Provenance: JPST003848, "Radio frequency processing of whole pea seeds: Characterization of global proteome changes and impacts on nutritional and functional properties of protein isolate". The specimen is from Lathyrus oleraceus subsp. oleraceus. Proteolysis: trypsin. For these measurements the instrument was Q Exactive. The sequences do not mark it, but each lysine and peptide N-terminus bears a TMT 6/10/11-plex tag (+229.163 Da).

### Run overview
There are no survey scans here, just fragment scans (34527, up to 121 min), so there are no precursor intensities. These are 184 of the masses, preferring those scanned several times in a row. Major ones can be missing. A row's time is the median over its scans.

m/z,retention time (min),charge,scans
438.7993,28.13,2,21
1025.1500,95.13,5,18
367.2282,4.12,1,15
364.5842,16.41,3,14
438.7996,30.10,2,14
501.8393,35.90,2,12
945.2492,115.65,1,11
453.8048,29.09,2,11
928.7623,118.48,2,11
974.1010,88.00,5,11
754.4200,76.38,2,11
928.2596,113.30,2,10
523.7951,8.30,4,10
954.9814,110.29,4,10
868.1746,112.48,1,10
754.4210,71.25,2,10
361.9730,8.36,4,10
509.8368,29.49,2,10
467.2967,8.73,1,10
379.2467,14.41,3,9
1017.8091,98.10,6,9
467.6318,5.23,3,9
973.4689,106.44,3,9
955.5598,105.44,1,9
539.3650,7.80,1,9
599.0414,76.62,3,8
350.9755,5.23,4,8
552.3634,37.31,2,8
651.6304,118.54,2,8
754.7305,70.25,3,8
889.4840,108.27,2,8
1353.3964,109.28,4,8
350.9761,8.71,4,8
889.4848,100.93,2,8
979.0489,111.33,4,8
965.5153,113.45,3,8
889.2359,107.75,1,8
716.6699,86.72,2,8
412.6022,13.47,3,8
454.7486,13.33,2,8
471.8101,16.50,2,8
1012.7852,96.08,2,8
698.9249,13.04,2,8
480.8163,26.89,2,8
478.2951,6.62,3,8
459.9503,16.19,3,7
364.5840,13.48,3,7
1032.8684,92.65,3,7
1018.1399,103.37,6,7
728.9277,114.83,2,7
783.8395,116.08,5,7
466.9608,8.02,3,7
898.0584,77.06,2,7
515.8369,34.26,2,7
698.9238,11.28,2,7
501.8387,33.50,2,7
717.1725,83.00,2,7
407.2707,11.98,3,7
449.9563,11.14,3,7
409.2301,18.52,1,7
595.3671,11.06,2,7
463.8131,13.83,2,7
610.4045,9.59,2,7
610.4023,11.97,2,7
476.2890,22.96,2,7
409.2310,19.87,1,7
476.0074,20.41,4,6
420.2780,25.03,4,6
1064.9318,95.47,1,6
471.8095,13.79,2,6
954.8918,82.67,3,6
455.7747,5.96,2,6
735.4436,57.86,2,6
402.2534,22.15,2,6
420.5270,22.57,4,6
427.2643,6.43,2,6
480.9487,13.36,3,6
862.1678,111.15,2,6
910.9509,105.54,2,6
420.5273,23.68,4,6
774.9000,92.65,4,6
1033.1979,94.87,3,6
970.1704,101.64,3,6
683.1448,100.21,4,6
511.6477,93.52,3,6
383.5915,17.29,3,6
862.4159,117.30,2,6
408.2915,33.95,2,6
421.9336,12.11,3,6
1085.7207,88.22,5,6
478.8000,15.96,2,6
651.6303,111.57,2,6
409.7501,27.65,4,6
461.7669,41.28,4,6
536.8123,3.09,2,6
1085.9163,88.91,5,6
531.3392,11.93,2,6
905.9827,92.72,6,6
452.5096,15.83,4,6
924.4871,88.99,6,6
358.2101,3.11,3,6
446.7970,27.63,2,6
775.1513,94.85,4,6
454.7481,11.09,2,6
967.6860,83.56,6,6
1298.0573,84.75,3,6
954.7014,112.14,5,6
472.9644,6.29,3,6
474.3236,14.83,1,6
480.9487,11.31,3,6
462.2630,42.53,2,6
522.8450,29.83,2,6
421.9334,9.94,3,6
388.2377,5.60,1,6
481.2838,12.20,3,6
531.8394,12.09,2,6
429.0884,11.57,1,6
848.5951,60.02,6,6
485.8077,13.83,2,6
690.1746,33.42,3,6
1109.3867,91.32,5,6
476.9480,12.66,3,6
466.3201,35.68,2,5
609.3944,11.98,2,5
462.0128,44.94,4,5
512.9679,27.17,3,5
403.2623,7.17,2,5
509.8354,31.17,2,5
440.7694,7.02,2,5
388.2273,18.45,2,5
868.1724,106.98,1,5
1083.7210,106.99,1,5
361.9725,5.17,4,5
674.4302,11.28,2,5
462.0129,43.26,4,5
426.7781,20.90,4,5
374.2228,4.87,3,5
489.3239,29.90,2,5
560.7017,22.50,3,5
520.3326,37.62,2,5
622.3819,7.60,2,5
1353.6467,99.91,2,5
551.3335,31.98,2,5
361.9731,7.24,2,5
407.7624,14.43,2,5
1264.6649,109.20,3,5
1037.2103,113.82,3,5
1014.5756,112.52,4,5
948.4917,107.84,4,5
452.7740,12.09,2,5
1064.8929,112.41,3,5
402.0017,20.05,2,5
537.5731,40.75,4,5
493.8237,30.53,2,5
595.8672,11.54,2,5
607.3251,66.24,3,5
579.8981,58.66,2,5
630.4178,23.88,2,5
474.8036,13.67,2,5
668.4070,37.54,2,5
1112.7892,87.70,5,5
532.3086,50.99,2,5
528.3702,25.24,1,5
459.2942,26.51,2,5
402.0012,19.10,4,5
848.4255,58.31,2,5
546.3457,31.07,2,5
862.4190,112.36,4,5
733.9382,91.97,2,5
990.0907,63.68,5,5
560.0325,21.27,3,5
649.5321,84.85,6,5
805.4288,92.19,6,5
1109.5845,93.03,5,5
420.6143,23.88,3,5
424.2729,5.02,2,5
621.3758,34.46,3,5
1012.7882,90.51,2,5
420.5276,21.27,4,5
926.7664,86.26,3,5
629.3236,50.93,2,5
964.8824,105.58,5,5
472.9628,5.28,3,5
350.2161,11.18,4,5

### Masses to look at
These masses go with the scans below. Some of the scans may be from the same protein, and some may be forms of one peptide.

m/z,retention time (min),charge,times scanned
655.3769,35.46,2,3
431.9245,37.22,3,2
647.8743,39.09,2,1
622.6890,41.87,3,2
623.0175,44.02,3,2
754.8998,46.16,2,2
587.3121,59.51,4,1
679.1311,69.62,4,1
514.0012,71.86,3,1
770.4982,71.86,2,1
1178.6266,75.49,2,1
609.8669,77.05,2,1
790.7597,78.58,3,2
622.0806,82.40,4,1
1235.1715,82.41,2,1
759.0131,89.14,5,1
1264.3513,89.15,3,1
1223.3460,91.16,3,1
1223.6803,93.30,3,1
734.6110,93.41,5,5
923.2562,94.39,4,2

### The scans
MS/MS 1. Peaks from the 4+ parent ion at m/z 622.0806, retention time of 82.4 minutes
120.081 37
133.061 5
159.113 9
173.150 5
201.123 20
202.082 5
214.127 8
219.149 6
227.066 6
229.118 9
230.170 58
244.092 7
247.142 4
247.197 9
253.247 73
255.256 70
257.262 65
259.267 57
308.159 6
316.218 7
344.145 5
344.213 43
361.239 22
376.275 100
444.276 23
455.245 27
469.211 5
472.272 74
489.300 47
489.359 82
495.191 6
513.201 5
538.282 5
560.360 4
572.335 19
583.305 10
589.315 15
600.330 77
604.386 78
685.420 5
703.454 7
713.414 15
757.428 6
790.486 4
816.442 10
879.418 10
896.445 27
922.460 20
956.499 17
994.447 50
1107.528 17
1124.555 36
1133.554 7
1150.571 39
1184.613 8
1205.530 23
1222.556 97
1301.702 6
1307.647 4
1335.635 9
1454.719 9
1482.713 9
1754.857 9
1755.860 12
Peak labels: none made
Peptide call: no peptide assigned

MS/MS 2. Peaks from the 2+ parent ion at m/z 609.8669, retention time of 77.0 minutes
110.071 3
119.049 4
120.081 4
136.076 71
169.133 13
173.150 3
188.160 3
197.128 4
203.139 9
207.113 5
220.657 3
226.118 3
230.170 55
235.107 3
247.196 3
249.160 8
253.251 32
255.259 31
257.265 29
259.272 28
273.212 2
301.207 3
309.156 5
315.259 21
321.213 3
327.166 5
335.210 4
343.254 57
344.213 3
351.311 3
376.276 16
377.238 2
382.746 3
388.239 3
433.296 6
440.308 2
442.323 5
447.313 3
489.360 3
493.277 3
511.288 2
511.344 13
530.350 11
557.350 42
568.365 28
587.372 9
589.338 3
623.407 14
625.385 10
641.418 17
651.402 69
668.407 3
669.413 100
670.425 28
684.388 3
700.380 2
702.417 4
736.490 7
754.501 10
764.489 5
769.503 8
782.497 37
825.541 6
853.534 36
Peak labels:
- 203.139: y(2) +LA
- 343.254: b(1) +L
- 440.308: b(2) +P
- 511.344: b(3) +A
- 568.365: b(4) +G
- 669.413: b(5) +T
- 782.497: b(6) +I
- 853.534: b(7) +A
- 651.402: b(5)-H2O
- 764.489: b(6)-H2O
- 315.259: a(1)
- 641.418: a(5)
- 754.501: a(6)
- 825.541: a(7)
- 207.113: int AY-CO
- 226.118: int PAG
- 235.107: int AY
- 327.166: int PAGT
- 511.288: int PAGTIA
- 136.076: immonium Y
- 230.170: tag ion
Peptide call: LPAGTIAYLA
Est. probability: 0.99
From: Vicilin 47k (vc-2, D3VNE2)

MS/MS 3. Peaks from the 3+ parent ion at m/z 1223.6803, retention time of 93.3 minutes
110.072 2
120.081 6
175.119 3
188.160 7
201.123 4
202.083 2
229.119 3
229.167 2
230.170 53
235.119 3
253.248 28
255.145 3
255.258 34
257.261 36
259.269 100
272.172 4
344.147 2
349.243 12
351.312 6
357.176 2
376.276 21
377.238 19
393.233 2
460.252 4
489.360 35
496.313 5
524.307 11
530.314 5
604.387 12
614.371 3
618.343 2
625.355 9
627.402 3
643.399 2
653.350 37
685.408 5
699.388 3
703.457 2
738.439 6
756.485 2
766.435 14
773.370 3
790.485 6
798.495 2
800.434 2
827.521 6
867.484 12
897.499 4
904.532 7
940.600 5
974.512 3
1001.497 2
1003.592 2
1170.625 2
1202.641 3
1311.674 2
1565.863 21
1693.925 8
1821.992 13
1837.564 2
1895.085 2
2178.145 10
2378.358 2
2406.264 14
Peak labels:
- 376.276: y(1) +K
- 489.360: y(2) +L
- 604.387: y(3) +D
- 703.457: y(4) +V
- 790.485: y(5) +S
- 904.532: y(6) +N
- 1003.592: y(7) +V
- 377.238: b(1) +F
- 524.307: b(2) +F
- 653.350: b(3) +E
- 766.435: b(4) +L
- 867.484: b(5) +T
- 1565.863: b(9)
- 1693.925: b(10) +Q
- 1821.992: b(11) +Q
- 2178.145: b(14) +LQD
- 2406.264: b(16) +LD
- 349.243: a(1)
- 496.313: a(2)
- 625.355: a(3)
- 738.439: a(4)
- 201.123: int DL-CO
- 202.083: int NS
- 229.119: int DL
- 344.147: int DLD
- 357.176: int LQD
- 685.408: int TPEK
- 699.388: int PEKN(deam)
- 120.081: immonium F
- 230.170: tag ion
Peptide call: FFELTPEKN(deam)QQLQDLDLFVNSVDLK
Est. probability: 0.50
Close rivals: FFEITPEKN(deam)QQLQDLDIFVNSVDIK, probability 0.50
I/L variants: identical fragment masses.
From: Vicilin 47k (vc-2, D3VNE2)

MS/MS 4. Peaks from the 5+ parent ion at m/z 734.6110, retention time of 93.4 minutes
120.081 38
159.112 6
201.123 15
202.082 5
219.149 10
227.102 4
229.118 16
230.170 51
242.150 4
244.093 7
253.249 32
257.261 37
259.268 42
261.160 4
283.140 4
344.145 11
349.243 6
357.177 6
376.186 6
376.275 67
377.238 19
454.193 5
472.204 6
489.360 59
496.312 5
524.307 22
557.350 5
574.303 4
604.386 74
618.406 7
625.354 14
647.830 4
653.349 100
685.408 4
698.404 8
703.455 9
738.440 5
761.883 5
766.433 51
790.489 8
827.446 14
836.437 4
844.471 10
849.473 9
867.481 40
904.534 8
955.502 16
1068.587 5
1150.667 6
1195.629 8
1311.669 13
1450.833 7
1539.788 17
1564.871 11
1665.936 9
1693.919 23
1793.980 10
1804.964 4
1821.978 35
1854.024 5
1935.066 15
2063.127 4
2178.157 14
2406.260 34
Peak labels:
- 376.275: y(1) +K
- 489.360: y(2) +L
- 604.386: y(3) +D
- 703.455: y(4) +V
- 790.489: y(5) +S
- 904.534: y(6) +N
- 1150.667: y(8) +FV
- 377.238: b(1) +F
- 524.307: b(2) +F
- 653.349: b(3) +E
- 766.433: b(4) +L
- 867.481: b(5) +T
- 1450.833: b(8) +PEK
- 1564.871: b(9) +N
- 1693.919: b(10) +Q(deam)
- 1821.978: b(11) +Q
- 1935.066: b(12) +L
- 2063.127: b(13) +Q
- 2178.157: b(14) +D
- 2406.260: b(16) +LD
- 849.473: b(5)-H2O
- 1804.964: b(11)-NH3
- 349.243: a(1)
- 496.312: a(2)
- 625.354: a(3)
- 738.440: a(4)
- 1793.980: a(11)
- 201.123: int DL-CO
- 202.082: int NS
- 227.102: int PE
- 229.118: int DL
- 242.150: int QL
- 244.093: int NQ(deam)
- 261.160: int LF
- 344.145: int DLD
- 357.177: int LQD
- 376.186: int DLF
- 472.204: int QDLD
- 685.408: int TPEK
- 698.404: int PEKN
- 827.446: int PEKNQ(deam)
- 955.502: int PEKNQ(deam)Q
- 120.081: immonium F
- 230.170: tag ion
Peptide call: FFELTPEKNQ(deam)QLQDLDLFVNSVDLK
Est. probability: 0.40
Close rivals: FFEITPEKNQ(deam)QLQDLDIFVNSVDIK, probability 0.40; FFELTPEKN(deam)QQLQDLDLFVNSVDLK, probability 0.15
From: Vicilin 47k (vc-2, D3VNE2)

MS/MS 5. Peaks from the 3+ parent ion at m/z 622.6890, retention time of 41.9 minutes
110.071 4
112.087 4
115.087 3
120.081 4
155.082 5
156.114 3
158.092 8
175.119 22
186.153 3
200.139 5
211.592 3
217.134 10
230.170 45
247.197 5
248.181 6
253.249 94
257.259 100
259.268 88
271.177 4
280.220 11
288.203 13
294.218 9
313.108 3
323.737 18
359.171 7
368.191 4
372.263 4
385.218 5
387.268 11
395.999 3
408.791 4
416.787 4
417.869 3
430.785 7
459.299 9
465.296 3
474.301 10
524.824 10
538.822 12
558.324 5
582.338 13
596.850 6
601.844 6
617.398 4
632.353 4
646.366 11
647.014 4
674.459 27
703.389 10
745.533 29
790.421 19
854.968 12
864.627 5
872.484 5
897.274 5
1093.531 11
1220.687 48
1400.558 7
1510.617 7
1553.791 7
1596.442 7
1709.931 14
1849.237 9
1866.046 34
Peak labels:
- 175.119: y(1) +R
- 288.203: y(2) +L
- 646.366: y(5) +PFN
- 703.389: y(6) +G
- 790.421: y(7) +S
- 1093.531: y(10) +SSE
- 294.218: b(1)²⁺ +K
- 674.459: b(2) +S
- 387.268: b(3)²⁺ +V
- 430.785: b(4)²⁺ +S
- 474.301: b(5)²⁺ +S
- 538.822: b(6)²⁺ +E
- 582.338: b(7)²⁺ +S
- 1220.687: b(8) +G
- 158.092: y(1)-NH3
- 271.177: y(2)-NH3
- 385.218: y(3)-NH3
- 465.296: b(5)-H2O²⁺
- 601.844: b(8)-H2O²⁺
- 745.533: a(3)
- 1866.046: precursor
- 359.171: int PFN
- 112.087: immonium R-NH3
- 120.081: immonium F
- 230.170: tag ion
Peptide call: KSVSSESGPFNLR
Est. probability: 0.99
From: Vicilin 47k (vc-2, D3VNE2)

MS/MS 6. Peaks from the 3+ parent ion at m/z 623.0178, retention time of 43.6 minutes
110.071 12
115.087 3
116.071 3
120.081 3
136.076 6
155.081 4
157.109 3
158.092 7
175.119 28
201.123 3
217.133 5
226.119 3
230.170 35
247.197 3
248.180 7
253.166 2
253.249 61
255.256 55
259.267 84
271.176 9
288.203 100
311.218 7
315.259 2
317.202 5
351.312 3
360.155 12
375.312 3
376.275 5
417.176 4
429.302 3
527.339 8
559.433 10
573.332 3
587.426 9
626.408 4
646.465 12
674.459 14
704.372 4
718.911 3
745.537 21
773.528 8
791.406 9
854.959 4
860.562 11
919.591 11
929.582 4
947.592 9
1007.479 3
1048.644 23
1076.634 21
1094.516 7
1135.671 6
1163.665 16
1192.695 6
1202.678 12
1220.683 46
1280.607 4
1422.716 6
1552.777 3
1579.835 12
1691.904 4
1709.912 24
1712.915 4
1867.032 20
Relative to scan 5, this peptide measures about 0.99 Da heavier. Recurring here: that scan's b(2), b(8), y(1) and y(2). Shifted by that mass: scan 5's y(6) to 704.372, y(7) to 791.406, y(10) to 1094.516.
Peak labels:
- 175.119: y(1) +R
- 288.203: y(2) +L
- 704.372: y(6)
- 791.406: y(7) +S
- 1007.479: y(9) +SE
- 1094.516: y(10) +S
- 1280.607: y(12) +SV
- 587.426: b(1) +K
- 674.459: b(2) +S
- 773.528: b(3) +V
- 860.562: b(4) +S
- 947.592: b(5) +S
- 1076.634: b(6) +E
- 1163.665: b(7) +S
- 1220.683: b(8) +G
- 1579.835: b(11) +PFN(deam)
- 157.109: y(1)-H2O
- 158.092: y(1)-NH3
- 271.176: y(2)-NH3
- 929.582: b(5)-H2O
- 573.332: b(7)-H2O²⁺
- 1202.678: b(8)-H2O
- 559.433: a(1)
- 646.465: a(2)
- 745.537: a(3)
- 919.591: a(5)
- 1048.644: a(6)
- 1135.671: a(7)
- 1192.695: a(8)
- 1867.032: precursor
- 155.081: int GP
- 360.155: int PFN(deam)
- 417.176: int GPFN(deam)
- 120.081: immonium F
- 230.170: tag ion
Peptide call: KSVSSESGPFN(deam)LR
Est. probability: 0.99
From: Vicilin 47k (vc-2, D3VNE2)

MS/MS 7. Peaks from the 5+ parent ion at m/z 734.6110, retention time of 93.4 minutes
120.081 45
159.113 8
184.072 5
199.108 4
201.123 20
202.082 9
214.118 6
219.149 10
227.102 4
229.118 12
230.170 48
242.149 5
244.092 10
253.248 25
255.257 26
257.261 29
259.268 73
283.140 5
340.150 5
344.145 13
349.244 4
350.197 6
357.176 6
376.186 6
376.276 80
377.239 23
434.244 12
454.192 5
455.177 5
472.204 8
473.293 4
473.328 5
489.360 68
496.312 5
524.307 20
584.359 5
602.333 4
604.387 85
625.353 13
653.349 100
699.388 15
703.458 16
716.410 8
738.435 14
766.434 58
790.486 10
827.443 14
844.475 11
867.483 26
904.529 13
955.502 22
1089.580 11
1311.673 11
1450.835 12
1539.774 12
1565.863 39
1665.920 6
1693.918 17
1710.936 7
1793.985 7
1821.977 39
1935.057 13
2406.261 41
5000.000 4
Peak labels:
- 376.276: y(1) +K
- 489.360: y(2) +L
- 604.387: y(3) +D
- 703.458: y(4) +V
- 790.486: y(5) +S
- 904.529: y(6) +N
- 377.239: b(1) +F
- 524.307: b(2) +F
- 653.349: b(3) +E
- 766.434: b(4) +L
- 867.483: b(5) +T
- 1450.835: b(8) +PEK
- 1565.863: b(9) +N(deam)
- 1693.918: b(10) +Q
- 1821.977: b(11) +Q
- 1935.057: b(12) +L
- 1089.580: b(14)²⁺ +QD
- 2406.261: b(16) +LD
- 349.244: a(1)
- 496.312: a(2)
- 625.353: a(3)
- 738.435: a(4)
- 1665.920: a(10)
- 1793.985: a(11)
- 184.072: int NS-H2O
- 199.108: int TP
- 201.123: int DL-CO
- 202.082: int NS
- 214.118: int VN
- 227.102: int PE
- 229.118: int DL
- 242.149: int QL
- 244.092: int N(deam)Q
- 344.145: int DLD
- 357.176: int LQD
- 376.186: int DLF
- 472.204: int QDLD
- 473.293: int KN(deam)
- 584.359: int PEK
- 602.333: int EKN(deam)
- 699.388: int PEKN(deam)
- 827.443: int PEKN(deam)Q
- 955.502: int PEKN(deam)QQ
- 120.081: immonium F
- 230.170: tag ion
Peptide call: FFELTPEKN(deam)QQLQDLDLFVNSVDLK
Est. probability: 0.50
Close rivals: FFEITPEKN(deam)QQLQDLDIFVNSVDIK, probability 0.50
I/L variants: identical fragment masses.
From: Vicilin 47k (vc-2, D3VNE2)

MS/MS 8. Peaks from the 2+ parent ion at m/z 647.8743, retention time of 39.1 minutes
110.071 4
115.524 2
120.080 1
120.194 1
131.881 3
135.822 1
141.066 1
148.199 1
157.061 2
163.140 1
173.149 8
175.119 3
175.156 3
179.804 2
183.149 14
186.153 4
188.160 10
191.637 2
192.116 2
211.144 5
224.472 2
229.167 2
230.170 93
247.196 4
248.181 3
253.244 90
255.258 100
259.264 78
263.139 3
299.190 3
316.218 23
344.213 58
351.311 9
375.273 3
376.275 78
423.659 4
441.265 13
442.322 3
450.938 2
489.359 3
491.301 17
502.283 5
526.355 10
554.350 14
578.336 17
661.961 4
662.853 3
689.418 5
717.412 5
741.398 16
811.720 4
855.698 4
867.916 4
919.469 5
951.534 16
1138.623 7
Peak labels:
- 376.275: y(1) +K
- 491.301: y(2) +N(deam)
- 578.336: y(3) +S
- 741.398: y(4) +Y
- 951.534: y(6) +PI
- 344.213: b(1) +N
- 441.265: b(2) +P
- 554.350: b(3) +I
- 717.412: b(4) +Y
- 919.469: b(6) +SN(deam)
- 316.218: a(1)
- 526.355: a(3)
- 689.418: a(4)
- 230.170: tag ion
Peptide call: NPIYSN(deam)K
Est. probability: 0.99
From: Vicilin 47k (vc-2, D3VNE2)

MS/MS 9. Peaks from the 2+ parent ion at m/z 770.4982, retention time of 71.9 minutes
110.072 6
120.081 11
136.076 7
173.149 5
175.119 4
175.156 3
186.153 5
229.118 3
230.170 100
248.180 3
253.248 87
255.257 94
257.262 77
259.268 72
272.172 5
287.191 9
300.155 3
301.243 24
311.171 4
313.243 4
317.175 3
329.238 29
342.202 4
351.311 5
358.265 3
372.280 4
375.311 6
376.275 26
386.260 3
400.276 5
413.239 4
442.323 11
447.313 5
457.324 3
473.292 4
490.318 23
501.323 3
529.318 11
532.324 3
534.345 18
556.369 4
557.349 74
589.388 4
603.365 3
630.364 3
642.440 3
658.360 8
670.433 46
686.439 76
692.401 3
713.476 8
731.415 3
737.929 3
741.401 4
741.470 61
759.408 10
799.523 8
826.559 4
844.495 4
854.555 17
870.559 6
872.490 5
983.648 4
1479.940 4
Peak labels:
- 376.275: y(1) +K
- 490.318: y(2) +N
- 589.388: y(3) +V
- 686.439: y(4) +P
- 799.523: y(5) +I
- 870.559: y(6) +A
- 983.648: y(7) +L
- 329.238: b(1) +V
- 442.323: b(2) +L
- 557.349: b(3) +D
- 670.433: b(4) +L
- 741.470: b(5) +A
- 854.555: b(6) +I
- 358.265: y(1)-H2O
- 473.292: y(2)-NH3
- 301.243: a(1)
- 642.440: a(4)
- 713.476: a(5)
- 826.559: a(6)
- 300.155: int DLA
- 311.171: int PVN
- 342.202: int LDL
- 413.239: int LDLA
- 230.170: tag ion
Peptide call: VLDLAIPVNK
Est. probability: 0.99
From: Vicilin 47k (vc-2, D3VNE2)

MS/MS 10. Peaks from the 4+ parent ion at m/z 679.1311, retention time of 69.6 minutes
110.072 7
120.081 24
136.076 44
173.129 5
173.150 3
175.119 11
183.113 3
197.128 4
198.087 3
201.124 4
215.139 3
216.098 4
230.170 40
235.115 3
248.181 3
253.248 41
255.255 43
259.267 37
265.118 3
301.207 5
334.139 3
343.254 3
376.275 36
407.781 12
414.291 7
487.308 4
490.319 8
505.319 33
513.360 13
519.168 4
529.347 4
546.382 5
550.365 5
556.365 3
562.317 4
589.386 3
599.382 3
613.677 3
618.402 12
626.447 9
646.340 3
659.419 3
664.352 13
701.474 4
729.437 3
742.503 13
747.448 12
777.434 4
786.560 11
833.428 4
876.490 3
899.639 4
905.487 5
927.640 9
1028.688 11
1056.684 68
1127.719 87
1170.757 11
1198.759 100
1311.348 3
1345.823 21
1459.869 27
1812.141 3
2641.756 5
Peak labels:
- 376.275: y(1) +K
- 505.319: y(2) +E
- 618.402: y(3) +I
- 747.448: y(4) +E
- 876.490: y(5) +E
- 701.474: b(2) +KN
- 407.781: b(3)²⁺ +I
- 927.640: b(4) +L
- 1056.684: b(5) +E
- 1127.719: b(6) +A
- 1198.759: b(7) +A
- 1345.823: b(8) +F
- 1459.869: b(9) +N
- 487.308: y(2)-H2O
- 729.437: y(4)-H2O
- 786.560: a(3)
- 899.639: a(4)
- 1028.688: a(5)
- 1170.757: a(7)
- 198.087: int NT-H2O
- 216.098: int NT
- 120.081: immonium F
- 136.076: immonium Y
- 230.170: tag ion
Peptide call: KNILEAAFNTNYEEIEK
Est. probability: 0.99
From: Vicilin 47k (vc-2, D3VNE2)

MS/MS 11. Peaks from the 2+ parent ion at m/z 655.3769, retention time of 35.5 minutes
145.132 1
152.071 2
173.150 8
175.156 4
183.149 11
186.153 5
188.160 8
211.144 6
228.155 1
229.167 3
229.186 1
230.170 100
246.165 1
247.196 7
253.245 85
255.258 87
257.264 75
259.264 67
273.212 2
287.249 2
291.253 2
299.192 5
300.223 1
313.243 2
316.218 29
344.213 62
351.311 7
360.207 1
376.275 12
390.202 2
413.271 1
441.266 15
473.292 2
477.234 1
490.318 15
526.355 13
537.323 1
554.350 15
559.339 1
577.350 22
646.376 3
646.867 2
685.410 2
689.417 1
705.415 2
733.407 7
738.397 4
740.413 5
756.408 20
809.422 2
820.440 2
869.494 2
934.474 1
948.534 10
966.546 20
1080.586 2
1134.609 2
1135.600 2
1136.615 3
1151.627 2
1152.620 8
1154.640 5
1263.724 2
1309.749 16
Peak labels: none made
Peptide call: no peptide assigned

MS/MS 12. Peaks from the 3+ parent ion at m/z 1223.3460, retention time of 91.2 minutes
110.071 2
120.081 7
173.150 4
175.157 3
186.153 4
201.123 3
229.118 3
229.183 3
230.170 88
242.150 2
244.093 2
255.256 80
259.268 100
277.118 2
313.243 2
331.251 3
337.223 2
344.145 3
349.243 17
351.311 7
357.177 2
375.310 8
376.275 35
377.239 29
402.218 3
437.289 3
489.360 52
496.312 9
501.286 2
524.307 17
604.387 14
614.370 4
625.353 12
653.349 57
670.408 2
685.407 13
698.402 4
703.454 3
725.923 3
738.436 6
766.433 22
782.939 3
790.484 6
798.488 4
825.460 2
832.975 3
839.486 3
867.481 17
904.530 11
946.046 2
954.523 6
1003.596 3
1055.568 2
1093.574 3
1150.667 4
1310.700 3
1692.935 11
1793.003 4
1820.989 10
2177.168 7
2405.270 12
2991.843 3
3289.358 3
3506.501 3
Peak labels:
- 376.275: y(1) +K
- 489.360: y(2) +L
- 604.387: y(3) +D
- 703.454: y(4) +V
- 790.484: y(5) +S
- 904.530: y(6) +N
- 1003.596: y(7) +V
- 1150.667: y(8) +F
- 377.239: b(1) +F
- 524.307: b(2) +F
- 653.349: b(3) +E
- 766.433: b(4) +L
- 867.481: b(5) +T
- 1093.574: b(7) +PE
- 725.923: b(8)²⁺ +K
- 782.939: b(9)²⁺ +N
- 1692.935: b(10) +Q
- 1820.989: b(11) +Q
- 2177.168: b(14) +LQD
- 2405.270: b(16) +LD
- 349.243: a(1)
- 496.312: a(2)
- 625.353: a(3)
- 738.436: a(4)
- 839.486: a(5)
- 1793.003: a(11)
- 201.123: int DL-CO
- 229.118: int DL
- 242.150: int QL
- 244.093: int QD
- 277.118: int FE
- 344.145: int DLD
- 357.177: int LQD
- 685.407: int TPEK
- 698.402: int PEKN
- 954.523: int PEKNQQ
- 120.081: immonium F
- 230.170: tag ion
Peptide call: FFELTPEKNQQLQDLDLFVNSVDLK
Est. probability: 0.50
Close rivals: FFEITPEKNQQLQDLDIFVNSVDIK, probability 0.50
I/L variants: identical fragment masses.
From: Vicilin 47k (vc-2, D3VNE2)

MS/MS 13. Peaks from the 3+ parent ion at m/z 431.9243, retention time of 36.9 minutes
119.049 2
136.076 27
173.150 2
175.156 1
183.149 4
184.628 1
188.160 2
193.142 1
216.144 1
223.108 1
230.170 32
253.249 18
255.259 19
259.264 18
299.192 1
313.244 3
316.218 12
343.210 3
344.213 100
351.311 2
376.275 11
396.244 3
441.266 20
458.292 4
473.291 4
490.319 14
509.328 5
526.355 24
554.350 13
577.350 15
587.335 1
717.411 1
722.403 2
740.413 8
Against scan 8, this peptide measures about 0.98 Da lighter. The peaks in common include that scan's b(1), b(2), b(3), b(4) and y(1). Moved by the same mass: that scan's y(2) to 490.319, y(3) to 577.350, y(4) to 740.413.
Peak labels:
- 376.275: y(1) +K
- 490.319: y(2) +N
- 577.350: y(3) +S
- 740.413: y(4) +Y
- 344.213: b(1) +N
- 441.266: b(2) +P
- 554.350: b(3) +I
- 717.411: b(4) +Y
- 473.291: y(2)-NH3
- 722.403: y(4)-H2O
- 316.218: a(1)
- 526.355: a(3)
- 136.076: immonium Y
- 230.170: tag ion
Peptide call: NPIYSNK
Est. probability: 0.99
From: Vicilin 47k (vc-2, D3VNE2)

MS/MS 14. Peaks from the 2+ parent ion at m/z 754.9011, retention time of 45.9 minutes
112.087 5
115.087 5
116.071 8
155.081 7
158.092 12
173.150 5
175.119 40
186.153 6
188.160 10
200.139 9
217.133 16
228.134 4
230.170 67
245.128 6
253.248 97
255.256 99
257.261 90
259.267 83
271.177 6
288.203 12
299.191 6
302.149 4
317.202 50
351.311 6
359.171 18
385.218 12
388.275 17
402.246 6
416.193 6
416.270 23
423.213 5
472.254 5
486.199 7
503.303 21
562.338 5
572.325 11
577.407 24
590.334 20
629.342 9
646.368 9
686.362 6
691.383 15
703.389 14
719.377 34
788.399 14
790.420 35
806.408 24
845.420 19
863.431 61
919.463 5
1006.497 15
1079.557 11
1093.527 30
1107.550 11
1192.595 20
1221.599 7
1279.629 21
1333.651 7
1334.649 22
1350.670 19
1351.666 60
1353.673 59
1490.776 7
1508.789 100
Compared with scan 5, the neutral mass is about 357.26 Da lighter. Shared peaks include that scan's y(1), y(2), y(5), y(6), y(7) and y(10). Moved by the same mass: scan 5's b(2) to 317.202 (b(1) here), b(8) to 863.431 (b(7) here).
Peak labels:
- 175.119: y(1) +R
- 288.203: y(2) +L
- 402.246: y(3) +N
- 646.368: y(5) +PF
- 703.389: y(6) +G
- 790.420: y(7) +S
- 919.463: y(8) +E
- 1006.497: y(9) +S
- 1093.527: y(10) +S
- 1192.595: y(11) +V
- 317.202: b(1) +S
- 416.270: b(2) +V
- 503.303: b(3) +S
- 590.334: b(4) +S
- 719.377: b(5) +E
- 806.408: b(6) +S
- 863.431: b(7) +G
- 1107.550: b(9) +PF
- 1221.599: b(10) +N
- 158.092: y(1)-NH3
- 271.177: y(2)-NH3
- 385.218: y(3)-NH3
- 629.342: y(5)-NH3
- 686.362: y(6)-NH3
- 572.325: b(4)-H2O
- 788.399: b(6)-H2O
- 845.420: b(7)-H2O
- 388.275: a(2)
- 562.338: a(4)
- 691.383: a(5)
- 1079.557: a(9)
- 1508.789: precursor
- 302.149: int GPF
- 359.171: int PFN
- 416.193: int GPFN
- 472.254: int PFNL
- 112.087: immonium R-NH3
- 230.170: tag ion
Peptide call: SVSSESGPFNLR
Est. probability: 0.99
From: Vicilin 47k (vc-2, D3VNE2)

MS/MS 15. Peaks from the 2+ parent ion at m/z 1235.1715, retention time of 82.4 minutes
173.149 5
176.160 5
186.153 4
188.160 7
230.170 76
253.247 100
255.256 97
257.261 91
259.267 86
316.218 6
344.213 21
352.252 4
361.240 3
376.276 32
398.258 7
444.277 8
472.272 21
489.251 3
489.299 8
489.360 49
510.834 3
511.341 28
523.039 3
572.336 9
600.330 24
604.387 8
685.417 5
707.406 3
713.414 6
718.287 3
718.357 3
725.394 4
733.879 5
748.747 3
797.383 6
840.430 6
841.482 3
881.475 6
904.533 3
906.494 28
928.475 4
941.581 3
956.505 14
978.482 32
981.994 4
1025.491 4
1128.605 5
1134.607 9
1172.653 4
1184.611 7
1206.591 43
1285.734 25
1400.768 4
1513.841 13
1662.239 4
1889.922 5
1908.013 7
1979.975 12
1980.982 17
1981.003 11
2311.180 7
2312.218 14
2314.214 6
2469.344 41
Peak labels: none made
Peptide call: unassigned

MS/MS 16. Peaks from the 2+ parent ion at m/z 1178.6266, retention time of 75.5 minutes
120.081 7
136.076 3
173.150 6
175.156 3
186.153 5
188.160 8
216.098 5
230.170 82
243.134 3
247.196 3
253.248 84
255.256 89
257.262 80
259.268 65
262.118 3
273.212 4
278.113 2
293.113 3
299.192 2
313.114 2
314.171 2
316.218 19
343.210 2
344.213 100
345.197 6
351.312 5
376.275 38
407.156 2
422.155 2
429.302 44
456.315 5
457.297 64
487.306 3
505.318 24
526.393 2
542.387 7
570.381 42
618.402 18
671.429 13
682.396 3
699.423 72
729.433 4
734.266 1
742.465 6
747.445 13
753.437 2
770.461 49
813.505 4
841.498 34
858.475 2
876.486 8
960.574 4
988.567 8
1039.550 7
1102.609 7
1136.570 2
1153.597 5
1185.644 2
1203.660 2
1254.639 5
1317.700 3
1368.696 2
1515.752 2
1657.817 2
Relative to scan 10, the neutral mass is about 357.26 Da lighter. Recurring here: that scan's y(1), y(2), y(3), y(4) and y(5). Moved by the same mass: scan 10's b(2) to 344.213 (b(1) here), b(4) to 570.381 (b(3) here), b(5) to 699.423 (b(4) here), b(6) to 770.461 (b(5) here), b(7) to 841.498 (b(6) here).
Peak labels:
- 376.275: y(1) +K
- 505.318: y(2) +E
- 618.402: y(3) +I
- 747.445: y(4) +E
- 876.486: y(5) +E
- 1039.550: y(6) +Y
- 1153.597: y(7) +N
- 1254.639: y(8) +T
- 1368.696: y(9) +N
- 1515.752: y(10) +F
- 1657.817: y(12) +AA
- 344.213: b(1) +N
- 457.297: b(2) +I
- 570.381: b(3) +L
- 699.423: b(4) +E
- 770.461: b(5) +A
- 841.498: b(6) +A
- 988.567: b(7) +F
- 1102.609: b(8) +N
- 1203.660: b(9) +T
- 1317.700: b(10) +N
- 487.306: y(2)-H2O
- 729.433: y(4)-H2O
- 858.475: y(5)-H2O
- 1136.570: y(7)-NH3
- 682.396: b(4)-NH3
- 753.437: b(5)-NH3
- 1185.644: b(9)-H2O
- 316.218: a(1)
- 429.302: a(2)
- 542.387: a(3)
- 671.429: a(4)
- 742.465: a(5)
- 813.505: a(6)
- 960.574: a(7)
- 216.098: int NT
- 243.134: int LE
- 262.118: int FN
- 278.113: int NY
- 293.113: int YE
- 314.171: int LEA
- 407.156: int NYE
- 422.155: int YEE
- 120.081: immonium F
- 136.076: immonium Y
- 230.170: tag ion
Peptide call: NILEAAFNTNYEEIEK
Est. probability: 0.99
From: Vicilin 47k (vc-2, D3VNE2)

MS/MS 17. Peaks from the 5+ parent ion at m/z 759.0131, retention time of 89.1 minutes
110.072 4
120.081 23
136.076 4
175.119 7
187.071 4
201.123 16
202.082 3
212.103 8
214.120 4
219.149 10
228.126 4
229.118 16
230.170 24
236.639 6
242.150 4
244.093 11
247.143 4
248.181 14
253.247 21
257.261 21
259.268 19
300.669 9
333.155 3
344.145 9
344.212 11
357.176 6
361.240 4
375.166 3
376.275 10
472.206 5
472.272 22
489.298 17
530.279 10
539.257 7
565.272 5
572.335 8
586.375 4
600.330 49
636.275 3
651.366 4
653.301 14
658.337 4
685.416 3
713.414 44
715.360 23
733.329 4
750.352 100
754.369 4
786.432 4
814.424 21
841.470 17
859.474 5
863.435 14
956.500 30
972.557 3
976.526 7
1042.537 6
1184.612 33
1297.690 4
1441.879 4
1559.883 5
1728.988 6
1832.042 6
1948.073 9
Peak labels:
- 175.119: y(1) +R
- 539.257: y(4) +YNS
- 653.301: y(5) +N
- 750.352: y(6) +P
- 863.435: y(7) +L
- 976.526: y(8) +L
- 1948.073: y(15)
- 344.212: b(1) +N
- 472.272: b(2) +Q
- 600.330: b(3) +Q
- 713.414: b(4) +L
- 841.470: b(5) +Q
- 956.500: b(6) +D
- 1184.612: b(8) +LD
- 1297.690: b(9) +L
- 636.275: y(5)-NH3
- 733.329: y(6)-NH3
- 572.335: a(3)
- 685.416: a(4)
- 187.071: int EG
- 201.123: int SL
- 202.082: int NS
- 212.103: int PN
- 214.120: int VN
- 219.149: int FV-CO
- 229.118: int DL
- 242.150: int QL
- 244.093: int QD
- 247.143: int FV
- 344.145: int DLD
- 357.176: int LQD
- 375.166: int PNY
- 472.206: int QDLD
- 586.375: int DLK
- 120.081: immonium F
- 136.076: immonium Y
- 230.170: tag ion
Peptide call: NQQLQDLDLFVNSVDLKEGSLLLPNYNSR
Est. probability: 0.50
Close rivals: NQQLQDLDIFVNSVDIKEGSLLLPNYNSR, probability 0.50
I/L variants: identical fragment masses.
From: Vicilin 47k (vc-2, D3VNE2)

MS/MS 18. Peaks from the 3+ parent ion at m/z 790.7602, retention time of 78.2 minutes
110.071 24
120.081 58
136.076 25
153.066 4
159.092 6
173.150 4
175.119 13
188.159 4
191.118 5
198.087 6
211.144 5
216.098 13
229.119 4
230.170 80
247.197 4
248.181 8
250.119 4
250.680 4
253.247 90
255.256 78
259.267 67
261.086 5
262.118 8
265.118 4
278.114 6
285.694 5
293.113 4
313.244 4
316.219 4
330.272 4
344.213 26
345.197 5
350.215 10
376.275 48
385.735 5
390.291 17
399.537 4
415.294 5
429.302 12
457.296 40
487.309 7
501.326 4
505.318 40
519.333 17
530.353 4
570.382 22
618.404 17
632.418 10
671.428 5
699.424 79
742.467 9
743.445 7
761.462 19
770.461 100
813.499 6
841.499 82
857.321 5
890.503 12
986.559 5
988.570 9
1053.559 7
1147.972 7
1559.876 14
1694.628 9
Relative to scan 16, this peptide measures about 14.02 Da heavier. The peaks in common include that scan's b(3), b(4), b(5), b(6), b(7), y(1), y(2) and y(3). Shifted by that mass: scan 16's y(4) to 761.462, y(5) to 890.503, y(6) to 1053.559.
Peak labels:
- 376.275: y(1) +K
- 505.318: y(2) +E
- 618.404: y(3) +I
- 761.462: y(4) +E(me)
- 890.503: y(5) +E
- 1053.559: y(6) +Y
- 344.213: b(1) +N
- 457.296: b(2) +I
- 570.382: b(3) +L
- 699.424: b(4) +E
- 770.461: b(5) +A
- 841.499: b(6) +A
- 988.570: b(7) +F
- 487.309: y(2)-H2O
- 743.445: y(4)-H2O
- 316.219: a(1)
- 429.302: a(2)
- 671.428: a(4)
- 742.467: a(5)
- 813.499: a(6)
- 198.087: int NT-H2O
- 216.098: int NT
- 250.119: int NY-CO
- 262.118: int FN
- 265.118: int YE-CO
- 278.114: int NY
- 293.113: int YE
- 120.081: immonium F
- 136.076: immonium Y
- 230.170: tag ion
Peptide call: NILEAAFNTNYEE(me)IEK
Est. probability: 0.80
Close rivals: NILEAAFNTNYEEIE(me)K, probability 0.05
These differ only in where the modification sits.
From: Vicilin 47k (vc-2, D3VNE2)

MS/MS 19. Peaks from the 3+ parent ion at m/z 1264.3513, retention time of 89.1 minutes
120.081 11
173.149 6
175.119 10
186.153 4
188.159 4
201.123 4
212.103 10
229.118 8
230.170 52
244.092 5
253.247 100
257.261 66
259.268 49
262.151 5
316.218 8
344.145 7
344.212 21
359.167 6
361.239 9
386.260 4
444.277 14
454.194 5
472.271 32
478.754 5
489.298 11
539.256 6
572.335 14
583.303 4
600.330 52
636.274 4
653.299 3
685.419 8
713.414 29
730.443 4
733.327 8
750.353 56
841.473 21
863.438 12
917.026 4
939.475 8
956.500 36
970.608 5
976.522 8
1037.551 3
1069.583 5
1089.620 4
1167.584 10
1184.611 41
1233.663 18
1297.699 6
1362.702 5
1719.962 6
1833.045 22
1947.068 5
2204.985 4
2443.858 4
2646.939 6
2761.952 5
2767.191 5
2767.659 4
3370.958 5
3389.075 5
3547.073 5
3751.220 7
Peak labels:
- 175.119: y(1) +R
- 262.151: y(2) +S
- 539.256: y(4) +YN
- 653.299: y(5) +N
- 750.353: y(6) +P
- 863.438: y(7) +L
- 976.522: y(8) +L
- 1233.663: y(11) +GSL
- 1362.702: y(12) +E
- 1719.962: y(13) +K
- 1833.045: y(14) +L
- 917.026: y(14)²⁺
- 344.212: b(1) +N
- 472.271: b(2) +Q
- 600.330: b(3) +Q
- 713.414: b(4) +L
- 841.473: b(5) +Q
- 956.500: b(6) +D
- 1069.583: b(7) +L
- 1184.611: b(8) +D
- 1297.699: b(9) +L
- 359.167: y(3)-NH3
- 636.274: y(5)-NH3
- 733.327: y(6)-NH3
- 583.303: b(3)-NH3
- 939.475: b(6)-NH3
- 1167.584: b(8)-NH3
- 316.218: a(1)
- 444.277: a(2)
- 572.335: a(3)
- 685.419: a(4)
- 201.123: int SL
- 212.103: int PN
- 229.118: int DL
- 244.092: int QD
- 344.145: int DLD
- 120.081: immonium F
- 230.170: tag ion
Peptide call: NQQLQDLDLFVNSVDLKEGSLLLPNYNSR
Est. probability: 0.50
Close rivals: NQQLQDLDIFVNSVDIKEGSLLLPNYNSR, probability 0.50
I/L variants: identical fragment masses.
From: Vicilin 47k (vc-2, D3VNE2)

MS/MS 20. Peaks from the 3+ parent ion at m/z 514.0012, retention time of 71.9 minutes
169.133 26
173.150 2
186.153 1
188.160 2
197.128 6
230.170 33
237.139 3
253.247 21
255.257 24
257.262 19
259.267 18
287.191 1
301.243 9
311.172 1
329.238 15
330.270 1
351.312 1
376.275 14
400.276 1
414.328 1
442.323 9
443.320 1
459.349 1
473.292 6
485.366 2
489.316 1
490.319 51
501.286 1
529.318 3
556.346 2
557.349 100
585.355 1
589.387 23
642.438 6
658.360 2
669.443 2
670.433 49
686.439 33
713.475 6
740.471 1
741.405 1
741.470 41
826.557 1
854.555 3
Same neutral mass as scan 9, at another charge and at about the same time. The peaks in common include that scan's b(3), b(4), b(5), b(6), y(1), y(2), y(3) and y(4).
Peak labels:
- 376.275: y(1) +K
- 490.319: y(2) +N
- 589.387: y(3) +V
- 686.439: y(4) +P
- 329.238: b(1) +V
- 442.323: b(2) +L
- 557.349: b(3) +D
- 670.433: b(4) +L
- 741.470: b(5) +A
- 854.555: b(6) +I
- 473.292: y(2)-NH3
- 301.243: a(1)
- 414.328: a(2)
- 642.438: a(4)
- 713.475: a(5)
- 826.557: a(6)
- 169.133: int PV-CO
- 197.128: int PV
- 311.172: int PVN
- 230.170: tag ion
Peptide call: VLDLAIPVNK
Est. probability: 0.99
From: Vicilin 47k (vc-2, D3VNE2)

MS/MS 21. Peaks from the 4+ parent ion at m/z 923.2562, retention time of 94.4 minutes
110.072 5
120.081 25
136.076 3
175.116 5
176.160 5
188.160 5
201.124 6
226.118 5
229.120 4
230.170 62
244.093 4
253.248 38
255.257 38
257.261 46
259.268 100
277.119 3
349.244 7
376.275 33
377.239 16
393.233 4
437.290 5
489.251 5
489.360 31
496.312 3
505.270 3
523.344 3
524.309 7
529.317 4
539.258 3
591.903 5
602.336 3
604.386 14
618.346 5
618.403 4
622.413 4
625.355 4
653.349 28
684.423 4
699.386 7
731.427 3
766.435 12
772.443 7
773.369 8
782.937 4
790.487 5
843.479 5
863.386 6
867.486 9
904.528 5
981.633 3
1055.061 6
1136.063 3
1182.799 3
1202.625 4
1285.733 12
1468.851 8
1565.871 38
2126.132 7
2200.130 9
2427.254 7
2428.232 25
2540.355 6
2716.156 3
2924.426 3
Peak labels:
- 376.275: y(1) +K
- 489.360: y(2) +L
- 604.386: y(3) +D
- 790.487: y(5) +SV
- 904.528: y(6) +N
- 2126.132: y(16)
- 377.239: b(1) +F
- 524.309: b(2) +F
- 653.349: b(3) +E
- 766.435: b(4) +L
- 867.486: b(5) +T
- 782.937: b(9)²⁺
- 2427.254: b(16)
- 2540.355: b(17) +L
- 1055.061: y(16)-NH3²⁺
- 349.244: a(1)
- 496.312: a(2)
- 625.355: a(3)
- 120.081: immonium F
- 230.170: tag ion
Peptide call: FFELTPEKNQQLQDLDLFVNSVDLK with a sodium ion in place of a proton (+21.982 Da) (unlocalised)
Est. probability: 0.45
Close rivals: FFEITPEKNQQLQDLDIFVNSVDIK plus a sodium ion in place of a proton (+21.982 Da), site not determined, probability 0.45
I/L variants: identical fragment masses.
From: Vicilin 47k (vc-2, D3VNE2)

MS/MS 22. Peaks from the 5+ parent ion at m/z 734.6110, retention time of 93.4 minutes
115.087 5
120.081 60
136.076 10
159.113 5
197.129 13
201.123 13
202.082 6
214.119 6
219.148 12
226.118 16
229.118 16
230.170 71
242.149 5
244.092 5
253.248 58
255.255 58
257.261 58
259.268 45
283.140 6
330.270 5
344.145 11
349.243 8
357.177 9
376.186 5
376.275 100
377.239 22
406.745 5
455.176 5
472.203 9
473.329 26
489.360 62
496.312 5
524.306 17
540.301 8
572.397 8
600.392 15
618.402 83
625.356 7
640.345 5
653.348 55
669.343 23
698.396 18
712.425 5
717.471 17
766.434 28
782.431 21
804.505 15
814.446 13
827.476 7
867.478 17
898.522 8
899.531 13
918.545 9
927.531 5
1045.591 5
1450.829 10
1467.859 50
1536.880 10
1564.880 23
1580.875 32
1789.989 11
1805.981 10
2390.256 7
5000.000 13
Peak labels:
- 376.275: y(1) +K
- 489.360: y(2) +L
- 377.239: b(1) +F
- 524.306: b(2) +F
- 653.348: b(3) +E
- 766.434: b(4) +L
- 867.478: b(5) +T
- 1450.829: b(8) +PEK
- 1564.880: b(9) +N
- 349.243: a(1)
- 496.312: a(2)
- 625.356: a(3)
- 1536.880: a(9)
- 344.145: int DLD
- 357.177: int LQD
- 376.186: int DLF
- 472.203: int QDLD
- 120.081: immonium F
- 230.170: tag ion
Peptide call: FFELTPEKNQQLQDLDLFVNSVDLK as its M+1 isotope
Est. probability: 0.40
Close rivals: FFEITPEKNQQLQDLDIFVNSVDIK as its M+1 isotope, probability 0.40
I/L variants: identical fragment masses.
From: Vicilin 47k (vc-2, D3VNE2)

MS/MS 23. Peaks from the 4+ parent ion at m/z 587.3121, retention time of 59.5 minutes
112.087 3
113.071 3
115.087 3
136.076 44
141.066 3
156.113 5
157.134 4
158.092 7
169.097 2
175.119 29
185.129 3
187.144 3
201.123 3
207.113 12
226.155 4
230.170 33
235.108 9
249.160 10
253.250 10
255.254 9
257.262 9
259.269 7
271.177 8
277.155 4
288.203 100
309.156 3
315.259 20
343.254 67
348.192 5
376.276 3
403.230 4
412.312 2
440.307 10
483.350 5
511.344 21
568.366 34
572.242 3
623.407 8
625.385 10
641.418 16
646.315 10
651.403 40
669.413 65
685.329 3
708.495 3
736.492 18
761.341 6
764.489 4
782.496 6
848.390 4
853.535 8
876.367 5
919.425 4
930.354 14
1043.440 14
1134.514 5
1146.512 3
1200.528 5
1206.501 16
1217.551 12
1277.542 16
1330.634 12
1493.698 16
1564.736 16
Against scan 2, this peptide measures about 1127.50 Da heavier. Shared peaks include scan 2's b(1), b(2), b(3), b(4), b(5), b(6) and b(7). Shifted by that mass: that scan's y(2) to 1330.634 (y(11) here).
Peak labels:
- 175.119: y(1) +R
- 288.203: y(2) +L
- 403.230: y(3) +D
- 646.315: y(5) +NE
- 761.341: y(6) +D
- 876.367: y(7) +D
- 1146.512: y(9) +NR
- 1217.551: y(10) +A
- 1330.634: y(11) +L
- 1493.698: y(12) +Y
- 1564.736: y(13) +A
- 343.254: b(1) +L
- 440.307: b(2) +P
- 511.344: b(3) +A
- 568.366: b(4) +G
- 669.413: b(5) +T
- 782.496: b(6) +I
- 853.535: b(7) +A
- 158.092: y(1)-NH3
- 271.177: y(2)-NH3
- 1200.528: y(10)-NH3
- 651.403: b(5)-H2O
- 764.489: b(6)-H2O
- 315.259: a(1)
- 412.312: a(2)
- 483.350: a(3)
- 641.418: a(5)
- 157.134: int IA-CO
- 169.097: int PA
- 185.129: int IA
- 207.113: int AY-CO
- 235.108: int AY
- 249.160: int YL-CO
- 277.155: int YL
- 348.192: int IAY
- 112.087: immonium R-NH3
- 136.076: immonium Y
- 230.170: tag ion
Peptide call: LPAGTIAYLANRDDNEDLR
Est. probability: 0.99
From: Vicilin 47k (vc-2, D3VNE2)

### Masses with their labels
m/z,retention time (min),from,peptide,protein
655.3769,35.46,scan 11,unknown,-
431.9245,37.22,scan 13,NPIYSNK,vc-2
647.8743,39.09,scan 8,NPIYSN(deam)K,vc-2
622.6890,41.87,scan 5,KSVSSESGPFNLR,vc-2
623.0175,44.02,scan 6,KSVSSESGPFN(deam)LR,vc-2
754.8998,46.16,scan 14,SVSSESGPFNLR,vc-2
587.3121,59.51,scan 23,LPAGTIAYLANRDDNEDLR,vc-2
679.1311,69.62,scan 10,KNILEAAFNTNYEEIEK,vc-2
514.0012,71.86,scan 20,VLDLAIPVNK,vc-2
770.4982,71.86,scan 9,VLDLAIPVNK,vc-2
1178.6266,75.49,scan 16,NILEAAFNTNYEEIEK,vc-2
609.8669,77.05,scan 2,LPAGTIAYLA,vc-2
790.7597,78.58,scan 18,NILEAAFNTNYEE(me)IEK (site uncertain),vc-2
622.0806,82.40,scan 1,unknown,-
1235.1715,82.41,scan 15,unknown,-
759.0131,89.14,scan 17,NQQLQDLDLFVNSVDLKEGSLLLPNYNSR (I or L uncertain),vc-2
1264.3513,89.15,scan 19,NQQLQDLDLFVNSVDLKEGSLLLPNYNSR (I or L uncertain),vc-2
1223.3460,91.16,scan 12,FFELTPEKNQQLQDLDLFVNSVDLK (I or L uncertain),vc-2
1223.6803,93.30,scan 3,FFELTPEKN(deam)QQLQDLDLFVNSVDLK (I or L uncertain),vc-2
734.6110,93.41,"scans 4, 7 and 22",FFELTPEKN(deam)QQLQDLDLFVNSVDLK (I or L uncertain),vc-2
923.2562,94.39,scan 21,"FFELTPEKNQQLQDLDLFVNSVDLK and a sodium ion in place of a proton (+21.982 Da), position not fixed by the fragments (I or L uncertain)",vc-2

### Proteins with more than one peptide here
- Scans 2, 3, 4, 5, 6, 7, 8, 9, 10, 12, 13, 14, 16, 17, 18, 19, 20, 21, 22 and 23: 10 peptides of Vicilin 47k (vc-2, D3VNE2). These scans cover residues 123-151, 175-191, 241-253, 256-262 and 266-302 of its 438 residues.